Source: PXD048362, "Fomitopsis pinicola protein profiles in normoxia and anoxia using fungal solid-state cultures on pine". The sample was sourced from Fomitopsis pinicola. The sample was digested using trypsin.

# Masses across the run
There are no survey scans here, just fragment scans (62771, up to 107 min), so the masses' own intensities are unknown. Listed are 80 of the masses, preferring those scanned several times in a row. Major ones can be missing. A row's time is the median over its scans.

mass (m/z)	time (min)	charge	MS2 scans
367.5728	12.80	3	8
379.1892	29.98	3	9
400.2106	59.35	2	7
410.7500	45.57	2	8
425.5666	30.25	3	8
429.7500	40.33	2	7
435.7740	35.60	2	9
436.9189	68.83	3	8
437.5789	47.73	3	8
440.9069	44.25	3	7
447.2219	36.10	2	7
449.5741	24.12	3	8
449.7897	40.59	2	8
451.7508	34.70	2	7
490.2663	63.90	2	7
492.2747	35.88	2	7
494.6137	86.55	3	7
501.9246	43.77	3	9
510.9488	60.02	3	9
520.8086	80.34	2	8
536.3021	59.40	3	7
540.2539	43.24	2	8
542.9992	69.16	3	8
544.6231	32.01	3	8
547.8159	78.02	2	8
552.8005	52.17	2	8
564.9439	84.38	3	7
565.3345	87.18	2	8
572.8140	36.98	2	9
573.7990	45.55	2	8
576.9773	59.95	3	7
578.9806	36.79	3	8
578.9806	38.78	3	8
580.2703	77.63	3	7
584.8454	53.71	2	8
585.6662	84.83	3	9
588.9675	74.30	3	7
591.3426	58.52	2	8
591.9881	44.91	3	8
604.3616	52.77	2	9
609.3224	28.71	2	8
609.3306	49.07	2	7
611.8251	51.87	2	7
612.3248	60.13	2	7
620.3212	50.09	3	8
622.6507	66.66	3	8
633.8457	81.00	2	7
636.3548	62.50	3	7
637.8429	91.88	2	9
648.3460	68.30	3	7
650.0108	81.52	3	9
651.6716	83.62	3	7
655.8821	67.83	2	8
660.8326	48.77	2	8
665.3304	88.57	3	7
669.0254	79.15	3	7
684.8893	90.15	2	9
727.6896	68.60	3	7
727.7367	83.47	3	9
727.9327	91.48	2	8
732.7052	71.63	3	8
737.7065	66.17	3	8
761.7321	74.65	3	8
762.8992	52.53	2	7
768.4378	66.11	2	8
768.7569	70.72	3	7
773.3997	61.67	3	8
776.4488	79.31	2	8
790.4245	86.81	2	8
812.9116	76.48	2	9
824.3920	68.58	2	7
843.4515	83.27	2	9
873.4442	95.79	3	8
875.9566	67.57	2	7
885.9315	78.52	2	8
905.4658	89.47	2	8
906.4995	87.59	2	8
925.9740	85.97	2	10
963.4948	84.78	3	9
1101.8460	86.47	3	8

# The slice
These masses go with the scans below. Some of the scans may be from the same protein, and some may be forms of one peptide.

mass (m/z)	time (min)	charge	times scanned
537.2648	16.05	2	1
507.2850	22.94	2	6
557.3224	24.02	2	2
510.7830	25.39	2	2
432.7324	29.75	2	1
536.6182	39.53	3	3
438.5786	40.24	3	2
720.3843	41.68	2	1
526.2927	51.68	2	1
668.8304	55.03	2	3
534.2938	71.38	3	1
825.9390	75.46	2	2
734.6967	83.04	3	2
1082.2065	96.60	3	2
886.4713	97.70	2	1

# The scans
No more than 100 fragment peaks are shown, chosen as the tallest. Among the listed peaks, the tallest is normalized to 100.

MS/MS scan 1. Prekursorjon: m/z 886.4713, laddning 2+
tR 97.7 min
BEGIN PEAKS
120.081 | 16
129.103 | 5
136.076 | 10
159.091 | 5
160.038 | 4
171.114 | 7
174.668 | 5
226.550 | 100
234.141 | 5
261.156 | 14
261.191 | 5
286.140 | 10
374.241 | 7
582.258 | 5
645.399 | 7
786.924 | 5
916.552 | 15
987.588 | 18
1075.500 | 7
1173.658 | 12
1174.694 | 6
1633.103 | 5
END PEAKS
First choice: GLDANQWAATVTGLIGGK, 90%
From: Alanine--tRNA ligase (ALA1, S8E422, Fomitopsis schrenkii)
Marked peaks: 261.156 (y3) | 374.241 (y4) | 645.399 (y7) | 916.552 (y10) | 987.588 (y11) | 1173.658 (y12) | 171.114 (b2) | 286.140 (b3) | 129.103 (y1-H2O) | 582.258 (b6-NH3) | 159.091 (imm(W))

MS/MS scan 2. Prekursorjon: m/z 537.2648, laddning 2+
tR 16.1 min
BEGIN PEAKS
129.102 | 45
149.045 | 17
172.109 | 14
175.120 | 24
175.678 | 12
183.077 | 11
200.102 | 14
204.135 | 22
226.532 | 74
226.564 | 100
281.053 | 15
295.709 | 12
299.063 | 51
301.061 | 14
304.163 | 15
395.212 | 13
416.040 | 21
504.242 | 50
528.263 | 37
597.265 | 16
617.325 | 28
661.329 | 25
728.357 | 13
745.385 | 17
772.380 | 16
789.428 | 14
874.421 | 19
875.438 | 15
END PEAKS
First choice: QAEQLAEER, 99%
From: RNA polymerase II-associated protein (FOMPIDRAFT_1057960, S8EHX0, Fomitopsis schrenkii)
Marked peaks: 175.120 (y1) | 304.163 (y2) | 504.242 (y4) | 617.325 (y5) | 745.385 (y6) | 874.421 (y7) | 200.102 (b2) | 728.357 (y6-NH3) | 183.077 (b2-NH3) | 172.109 (a2) | 528.263 (parent-H2O^2)

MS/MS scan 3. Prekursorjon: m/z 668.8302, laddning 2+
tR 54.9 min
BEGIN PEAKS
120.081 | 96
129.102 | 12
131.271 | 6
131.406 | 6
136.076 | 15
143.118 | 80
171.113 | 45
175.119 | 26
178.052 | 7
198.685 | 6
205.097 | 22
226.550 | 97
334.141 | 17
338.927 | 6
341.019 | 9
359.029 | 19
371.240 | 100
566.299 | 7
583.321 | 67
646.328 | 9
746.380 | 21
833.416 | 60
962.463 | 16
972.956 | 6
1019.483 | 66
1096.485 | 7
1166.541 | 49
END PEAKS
First choice: AVFGESYPDPVR, 99%
From: Alanine--tRNA ligase (ALA1, S8E422, Fomitopsis schrenkii)
Marked peaks: 175.119 (y1) | 371.240 (y3) | 583.321 (y5) | 746.380 (y6) | 833.416 (y7) | 962.463 (y8) | 1019.483 (y9) | 1166.541 (y10) | 171.113 (b2) | 566.299 (y5-NH3) | 143.118 (a2) | 205.097 (int(FG)) | 334.141 (int(FGE)) | 120.081 (imm(F)) | 136.076 (imm(Y))

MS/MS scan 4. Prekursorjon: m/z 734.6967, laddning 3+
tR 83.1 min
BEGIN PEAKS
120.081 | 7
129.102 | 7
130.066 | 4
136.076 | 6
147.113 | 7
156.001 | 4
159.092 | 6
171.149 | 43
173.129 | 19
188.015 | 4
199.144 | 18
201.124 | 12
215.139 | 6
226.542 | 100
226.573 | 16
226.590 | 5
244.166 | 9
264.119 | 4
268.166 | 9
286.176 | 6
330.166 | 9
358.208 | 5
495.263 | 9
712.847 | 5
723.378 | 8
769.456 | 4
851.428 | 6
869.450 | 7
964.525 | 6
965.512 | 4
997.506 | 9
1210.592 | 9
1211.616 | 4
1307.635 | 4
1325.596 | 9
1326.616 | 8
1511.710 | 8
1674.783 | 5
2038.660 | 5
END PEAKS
First choice: VVSLEYSVDDMLQDIHNPK, 99%
From: Alanine--tRNA ligase (ALA1, S8E422, Fomitopsis schrenkii)
Marked peaks: 147.113 (y1) | 244.166 (y2) | 358.208 (y3) | 495.263 (y4) | 723.378 (y6) | 851.428 (y7) | 964.525 (y8) | 1210.592 (y10) | 1325.596 (y11) | 712.847 (y12^2) | 1511.710 (y13) | 1674.783 (y14) | 199.144 (b2) | 286.176 (b3) | 129.102 (y1-H2O) | 268.166 (b3-H2O) | 171.149 (a2) | 173.129 (int(SL-CO)) | 201.124 (int(SL)) | 330.166 (int(SLE)) | 136.076 (imm(Y))

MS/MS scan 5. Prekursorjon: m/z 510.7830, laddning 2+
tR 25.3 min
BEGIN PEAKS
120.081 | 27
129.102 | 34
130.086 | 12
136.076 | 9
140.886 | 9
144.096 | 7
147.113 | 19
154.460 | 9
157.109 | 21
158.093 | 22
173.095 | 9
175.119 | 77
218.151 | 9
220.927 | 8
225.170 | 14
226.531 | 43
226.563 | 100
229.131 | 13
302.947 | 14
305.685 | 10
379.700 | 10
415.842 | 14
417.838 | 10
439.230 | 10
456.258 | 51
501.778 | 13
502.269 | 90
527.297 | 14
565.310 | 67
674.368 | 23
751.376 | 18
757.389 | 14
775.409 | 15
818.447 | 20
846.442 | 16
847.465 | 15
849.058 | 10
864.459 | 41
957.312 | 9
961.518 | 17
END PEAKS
First choice: RLADAFTAR, 99%
From: Alanine--tRNA ligase (ALA1, S8E422, Fomitopsis schrenkii)
Marked peaks: 175.119 (y1) | 565.310 (y5) | 751.376 (y7) | 864.459 (y8) | 456.258 (b4) | 527.297 (b5) | 674.368 (b6) | 775.409 (b7) | 846.442 (b8) | 157.109 (y1-H2O) | 158.093 (y1-NH3) | 229.131 (y2-NH3) | 439.230 (b4-NH3) | 757.389 (b7-H2O) | 379.700 (b7-NH3^2) | 501.778 (parent-H2O^2) | 502.269 (parent-NH3^2) | 120.081 (imm(F))

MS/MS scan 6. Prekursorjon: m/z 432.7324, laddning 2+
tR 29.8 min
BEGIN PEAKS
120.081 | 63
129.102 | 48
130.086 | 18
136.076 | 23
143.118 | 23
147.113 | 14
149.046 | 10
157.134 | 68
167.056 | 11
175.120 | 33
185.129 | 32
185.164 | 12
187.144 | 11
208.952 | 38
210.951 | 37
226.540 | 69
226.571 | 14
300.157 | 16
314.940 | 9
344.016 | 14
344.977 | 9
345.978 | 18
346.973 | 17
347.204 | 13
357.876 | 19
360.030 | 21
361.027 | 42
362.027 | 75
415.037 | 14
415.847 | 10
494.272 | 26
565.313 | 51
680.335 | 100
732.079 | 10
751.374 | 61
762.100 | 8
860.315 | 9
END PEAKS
Against scan 5, the neutral mass is about 156.10 Da lighter. Recurring here: scan 5's y1, y5 and y7. Shifted by that mass: that scan's b4 to 300.157 (b3 here).
First choice: LADAFTAR, 99%
From: Alanine--tRNA ligase (ALA1, S8E422, Fomitopsis schrenkii)
Marked peaks: 175.120 (y1) | 347.204 (y3) | 494.272 (y4) | 565.313 (y5) | 680.335 (y6) | 751.374 (y7) | 185.129 (b2) | 300.157 (b3) | 157.134 (a2) | 120.081 (imm(F))

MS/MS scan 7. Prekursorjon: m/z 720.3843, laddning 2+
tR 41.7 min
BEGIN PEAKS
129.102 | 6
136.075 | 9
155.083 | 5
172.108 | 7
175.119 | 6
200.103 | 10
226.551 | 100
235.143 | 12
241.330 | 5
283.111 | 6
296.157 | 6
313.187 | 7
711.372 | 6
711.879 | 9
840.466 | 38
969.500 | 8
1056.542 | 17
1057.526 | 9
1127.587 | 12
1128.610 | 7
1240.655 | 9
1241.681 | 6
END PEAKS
First choice: QALASEPNNLNLR, 99%
From: RNA polymerase II-associated protein (FOMPIDRAFT_1057960, S8EHX0, Fomitopsis schrenkii)
Marked peaks: 175.119 (y1) | 840.466 (y7) | 969.500 (y8) | 1056.542 (y9) | 1127.587 (y10) | 1240.655 (y11) | 200.103 (b2) | 313.187 (b3) | 296.157 (b3-NH3) | 172.108 (a2) | 711.372 (parent-H2O^2) | 711.879 (parent-NH3^2)

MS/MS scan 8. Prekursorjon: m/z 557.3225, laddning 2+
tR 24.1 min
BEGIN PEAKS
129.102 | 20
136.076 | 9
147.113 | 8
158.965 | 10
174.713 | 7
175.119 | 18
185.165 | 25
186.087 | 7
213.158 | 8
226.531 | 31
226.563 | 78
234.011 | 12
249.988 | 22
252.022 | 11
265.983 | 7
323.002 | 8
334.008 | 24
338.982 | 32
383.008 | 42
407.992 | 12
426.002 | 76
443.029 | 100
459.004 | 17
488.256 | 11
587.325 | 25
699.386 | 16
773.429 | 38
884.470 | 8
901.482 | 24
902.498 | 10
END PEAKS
First choice: VLQSVVQQGR, 99%
From: Alanine--tRNA ligase (ALA1, S8E422, Fomitopsis schrenkii)
Marked peaks: 175.119 (y1) | 488.256 (y4) | 587.325 (y5) | 773.429 (y7) | 901.482 (y8) | 213.158 (b2) | 884.470 (y8-NH3) | 185.165 (a2)

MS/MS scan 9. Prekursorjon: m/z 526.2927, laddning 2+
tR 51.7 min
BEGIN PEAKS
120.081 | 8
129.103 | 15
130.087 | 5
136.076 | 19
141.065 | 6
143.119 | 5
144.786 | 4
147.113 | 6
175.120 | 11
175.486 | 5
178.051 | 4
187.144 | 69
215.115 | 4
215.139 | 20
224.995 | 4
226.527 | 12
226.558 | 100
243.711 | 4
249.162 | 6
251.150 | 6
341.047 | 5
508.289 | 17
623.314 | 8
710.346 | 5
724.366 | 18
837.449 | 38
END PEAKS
First choice: TILTDGYIR, 99%
From: RNA polymerase II-associated protein (FOMPIDRAFT_1057960, S8EHX0, Fomitopsis schrenkii)
Marked peaks: 175.120 (y1) | 508.289 (y4) | 623.314 (y5) | 724.366 (y6) | 837.449 (y7) | 215.139 (b2) | 187.144 (a2) | 136.076 (imm(Y))

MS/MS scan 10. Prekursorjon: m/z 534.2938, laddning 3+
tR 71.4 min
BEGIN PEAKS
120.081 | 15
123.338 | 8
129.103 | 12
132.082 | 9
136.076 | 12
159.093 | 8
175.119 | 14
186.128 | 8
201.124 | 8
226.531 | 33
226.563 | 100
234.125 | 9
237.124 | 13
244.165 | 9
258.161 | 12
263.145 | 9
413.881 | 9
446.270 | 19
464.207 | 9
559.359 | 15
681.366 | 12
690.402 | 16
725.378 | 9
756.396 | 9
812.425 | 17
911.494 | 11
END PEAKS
First choice: QRPVEAMVMLASLR, 90%
From: RNA polymerase II-associated protein (FOMPIDRAFT_1057960, S8EHX0, Fomitopsis schrenkii)
Marked peaks: 175.119 (y1) | 446.270 (y4) | 559.359 (y5) | 690.402 (y6) | 681.366 (b6) | 911.494 (b8)

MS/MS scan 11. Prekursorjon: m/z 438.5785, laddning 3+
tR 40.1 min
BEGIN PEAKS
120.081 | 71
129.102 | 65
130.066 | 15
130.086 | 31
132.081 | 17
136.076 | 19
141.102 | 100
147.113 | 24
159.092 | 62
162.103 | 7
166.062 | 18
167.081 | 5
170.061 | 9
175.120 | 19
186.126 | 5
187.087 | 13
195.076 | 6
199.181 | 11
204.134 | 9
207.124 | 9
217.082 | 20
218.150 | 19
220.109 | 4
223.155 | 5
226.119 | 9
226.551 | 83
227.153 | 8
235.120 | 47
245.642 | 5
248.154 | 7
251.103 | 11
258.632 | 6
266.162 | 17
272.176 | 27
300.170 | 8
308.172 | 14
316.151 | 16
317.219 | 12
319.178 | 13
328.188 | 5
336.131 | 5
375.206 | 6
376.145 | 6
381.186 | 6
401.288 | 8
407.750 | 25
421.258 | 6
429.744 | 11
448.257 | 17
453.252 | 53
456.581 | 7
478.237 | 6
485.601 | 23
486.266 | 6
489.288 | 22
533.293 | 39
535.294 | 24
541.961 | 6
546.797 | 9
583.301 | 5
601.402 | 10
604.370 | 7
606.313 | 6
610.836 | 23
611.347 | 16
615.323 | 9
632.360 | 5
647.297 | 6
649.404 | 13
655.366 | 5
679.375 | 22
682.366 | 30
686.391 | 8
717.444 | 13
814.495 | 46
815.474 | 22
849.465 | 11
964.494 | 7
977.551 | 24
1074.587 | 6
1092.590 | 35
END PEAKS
First choice: VAHINFVSEVAK, 99%
From: Alanine--tRNA ligase (ALA1, S8E422, Fomitopsis schrenkii)
Marked peaks: 147.113 (y1) | 218.150 (y2) | 317.219 (y3) | 533.293 (y5) | 632.360 (y6) | 308.172 (b3) | 421.258 (b4) | 535.294 (b5) | 682.366 (b6) | 129.102 (y1-H2O) | 130.086 (y1-NH3) | 258.632 (y5-NH3^2) | 120.081 (imm(F))

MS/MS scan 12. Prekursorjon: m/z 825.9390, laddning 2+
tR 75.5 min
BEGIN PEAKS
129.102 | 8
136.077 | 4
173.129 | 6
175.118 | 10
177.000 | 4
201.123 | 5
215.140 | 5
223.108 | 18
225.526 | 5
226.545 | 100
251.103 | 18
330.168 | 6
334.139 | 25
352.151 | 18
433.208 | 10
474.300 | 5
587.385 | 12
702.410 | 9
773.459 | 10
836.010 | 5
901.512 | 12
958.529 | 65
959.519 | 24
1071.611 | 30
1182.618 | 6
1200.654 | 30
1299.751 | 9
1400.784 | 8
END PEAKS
First choice: SYTVELGQADISVLR, 99%
From: Alanine--tRNA ligase (ALA1, S8E422, Fomitopsis schrenkii)
Marked peaks: 175.118 (y1) | 474.300 (y4) | 587.385 (y5) | 702.410 (y6) | 773.459 (y7) | 901.512 (y8) | 958.529 (y9) | 1071.611 (y10) | 1200.654 (y11) | 1299.751 (y12) | 1400.784 (y13) | 251.103 (b2) | 352.151 (b3) | 334.139 (b3-H2O) | 433.208 (b4-H2O) | 223.108 (a2) | 173.129 (int(TV-CO)) | 201.123 (int(TV)) | 136.077 (imm(Y))

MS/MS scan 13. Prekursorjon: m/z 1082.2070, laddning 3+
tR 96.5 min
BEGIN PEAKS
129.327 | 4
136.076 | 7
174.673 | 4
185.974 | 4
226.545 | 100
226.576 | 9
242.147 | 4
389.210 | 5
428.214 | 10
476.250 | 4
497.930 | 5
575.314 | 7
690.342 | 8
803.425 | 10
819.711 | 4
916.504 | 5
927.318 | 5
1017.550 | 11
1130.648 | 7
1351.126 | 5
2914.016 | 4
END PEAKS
First choice: AAVDAVQEYFQTNKDAEAYITILDVSGNAK, 90%
From: Alanine--tRNA ligase (ALA1, S8E422, Fomitopsis schrenkii)
Marked peaks: 389.210 (y4) | 476.250 (y5) | 575.314 (y6) | 690.342 (y7) | 803.425 (y8) | 916.504 (y9) | 1017.550 (y10) | 1130.648 (y11) | 242.147 (b3) | 428.214 (b5) | 136.076 (imm(Y))

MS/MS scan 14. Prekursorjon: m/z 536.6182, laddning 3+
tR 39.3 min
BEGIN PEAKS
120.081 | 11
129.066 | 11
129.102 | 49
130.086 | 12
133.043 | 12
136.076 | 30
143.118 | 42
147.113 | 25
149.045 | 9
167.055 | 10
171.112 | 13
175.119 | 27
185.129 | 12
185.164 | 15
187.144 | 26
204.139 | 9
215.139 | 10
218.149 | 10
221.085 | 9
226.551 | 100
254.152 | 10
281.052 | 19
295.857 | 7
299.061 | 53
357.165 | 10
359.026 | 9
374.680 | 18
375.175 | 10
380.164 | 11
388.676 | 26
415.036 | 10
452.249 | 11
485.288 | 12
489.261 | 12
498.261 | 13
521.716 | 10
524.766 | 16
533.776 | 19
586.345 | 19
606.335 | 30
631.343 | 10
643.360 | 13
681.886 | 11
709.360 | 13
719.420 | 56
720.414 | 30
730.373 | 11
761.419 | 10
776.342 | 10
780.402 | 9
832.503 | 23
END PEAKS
First choice: NNHTATHILNFGLR, 90%
From: Alanine--tRNA ligase (ALA1, S8E422, Fomitopsis schrenkii)
Marked peaks: 175.119 (y1) | 606.335 (y5) | 719.420 (y6) | 832.503 (y7) | 485.288 (y8^2) | 776.342 (b7) | 388.676 (b7^2) | 380.164 (b7-NH3^2) | 120.081 (imm(F))

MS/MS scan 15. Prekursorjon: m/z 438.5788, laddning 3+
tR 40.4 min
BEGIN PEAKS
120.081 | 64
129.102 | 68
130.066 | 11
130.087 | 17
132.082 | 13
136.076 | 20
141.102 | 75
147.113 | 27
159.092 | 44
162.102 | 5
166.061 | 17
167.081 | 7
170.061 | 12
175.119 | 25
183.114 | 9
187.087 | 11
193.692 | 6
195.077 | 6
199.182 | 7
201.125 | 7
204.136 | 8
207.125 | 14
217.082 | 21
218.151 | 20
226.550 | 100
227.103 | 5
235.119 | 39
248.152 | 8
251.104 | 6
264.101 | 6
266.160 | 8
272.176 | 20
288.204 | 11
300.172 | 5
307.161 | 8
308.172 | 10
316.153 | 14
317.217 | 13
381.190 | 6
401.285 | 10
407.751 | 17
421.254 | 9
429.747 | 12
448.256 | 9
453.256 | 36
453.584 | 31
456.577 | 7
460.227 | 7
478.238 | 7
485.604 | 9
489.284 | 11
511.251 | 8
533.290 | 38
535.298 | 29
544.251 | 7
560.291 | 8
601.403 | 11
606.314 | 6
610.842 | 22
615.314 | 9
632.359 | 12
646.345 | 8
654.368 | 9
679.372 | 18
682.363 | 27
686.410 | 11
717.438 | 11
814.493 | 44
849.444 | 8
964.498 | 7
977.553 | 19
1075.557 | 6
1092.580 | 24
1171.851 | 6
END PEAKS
The same precursor as scan 11 and at about the same time. Shared peaks include that scan's b4, b5, b6, y1, y2, y3, y5 and y6.
First choice: VAHINFVSEVAK, 99%
From: Alanine--tRNA ligase (ALA1, S8E422, Fomitopsis schrenkii)
Marked peaks: 147.113 (y1) | 218.151 (y2) | 317.217 (y3) | 533.290 (y5) | 632.359 (y6) | 308.172 (b3) | 421.254 (b4) | 535.298 (b5) | 682.363 (b6) | 129.102 (y1-H2O) | 130.087 (y1-NH3) | 201.125 (y2-NH3) | 654.368 (a6) | 120.081 (imm(F))

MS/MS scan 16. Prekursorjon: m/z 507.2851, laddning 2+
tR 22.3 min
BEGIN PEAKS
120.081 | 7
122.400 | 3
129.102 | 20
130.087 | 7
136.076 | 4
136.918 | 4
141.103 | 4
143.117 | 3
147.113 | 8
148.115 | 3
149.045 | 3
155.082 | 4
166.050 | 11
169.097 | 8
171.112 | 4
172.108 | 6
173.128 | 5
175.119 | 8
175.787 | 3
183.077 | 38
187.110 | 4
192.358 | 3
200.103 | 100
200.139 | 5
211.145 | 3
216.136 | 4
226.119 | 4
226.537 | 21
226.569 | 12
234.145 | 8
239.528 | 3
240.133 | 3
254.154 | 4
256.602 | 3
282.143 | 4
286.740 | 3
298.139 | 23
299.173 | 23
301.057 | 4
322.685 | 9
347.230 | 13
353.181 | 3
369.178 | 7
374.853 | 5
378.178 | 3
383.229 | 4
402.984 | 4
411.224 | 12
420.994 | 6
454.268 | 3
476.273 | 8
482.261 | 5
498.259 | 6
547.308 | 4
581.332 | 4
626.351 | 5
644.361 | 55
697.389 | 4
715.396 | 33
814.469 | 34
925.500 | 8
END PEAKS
First choice: AQVAPAELSK, 99%
From: Alanine--tRNA ligase (ALA1, S8E422, Fomitopsis schrenkii)
Marked peaks: 147.113 (y1) | 234.145 (y2) | 347.230 (y3) | 476.273 (y4) | 547.308 (y5) | 644.361 (y6) | 322.685 (y6^2) | 715.396 (y7) | 814.469 (y8) | 200.103 (b2) | 299.173 (b3) | 129.102 (y1-H2O) | 130.087 (y1-NH3) | 216.136 (y2-H2O) | 626.351 (y6-H2O) | 697.389 (y7-H2O) | 925.500 (y9-NH3) | 183.077 (b2-NH3) | 282.143 (b3-NH3) | 353.181 (b4-NH3) | 172.108 (a2) | 141.103 (int(AP-CO)) | 143.117 (int(VA-CO)) | 169.097 (int(AP)) | 171.112 (int(VA)) | 240.133 (int(APA)) | 298.139 (int(PAE)) | 369.178 (int(APAE)) | 411.224 (int(PAEL)) | 498.259 (int(PAELS))

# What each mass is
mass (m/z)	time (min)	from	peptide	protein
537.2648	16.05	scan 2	QAEQLAEER	RNA polymerase II-associated protein (S8EHX0)
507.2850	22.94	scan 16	AQVAPAELSK	ALA1
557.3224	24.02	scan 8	VLQSVVQQGR	ALA1
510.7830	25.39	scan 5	RLADAFTAR	ALA1
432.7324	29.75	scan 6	LADAFTAR	ALA1
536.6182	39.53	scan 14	NNHTATHILNFGLR	ALA1
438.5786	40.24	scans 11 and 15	VAHINFVSEVAK	ALA1
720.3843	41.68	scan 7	QALASEPNNLNLR	RNA polymerase II-associated protein (S8EHX0)
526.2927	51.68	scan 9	TILTDGYIR	RNA polymerase II-associated protein (S8EHX0)
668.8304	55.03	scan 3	AVFGESYPDPVR	ALA1
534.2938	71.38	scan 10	QRPVEAMVMLASLR	RNA polymerase II-associated protein (S8EHX0)
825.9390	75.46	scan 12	SYTVELGQADISVLR	ALA1
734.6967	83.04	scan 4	VVSLEYSVDDMLQDIHNPK	ALA1
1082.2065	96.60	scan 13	AAVDAVQEYFQTNKDAEAYITILDVSGNAK	ALA1
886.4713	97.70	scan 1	GLDANQWAATVTGLIGGK	ALA1

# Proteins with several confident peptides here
- Scans 1, 3, 4, 5, 6, 8, 11, 12, 13, 14, 15 and 16: 11 peptides of Alanine--tRNA ligase (ALA1, S8E422, Fomitopsis schrenkii). These scans cover residues 601-614, 641-650, 683-713, 764-772, 790-804, 833-872, 890-901 and 904-921 of its 958 residues.
- Scans 2, 7, 9 and 10: 4 peptides of RNA polymerase II-associated protein (FOMPIDRAFT_1057960, S8EHX0, Fomitopsis schrenkii). These scans cover residues 338-346, 410-423, 617-629 and 964-972 of its 1154 residues.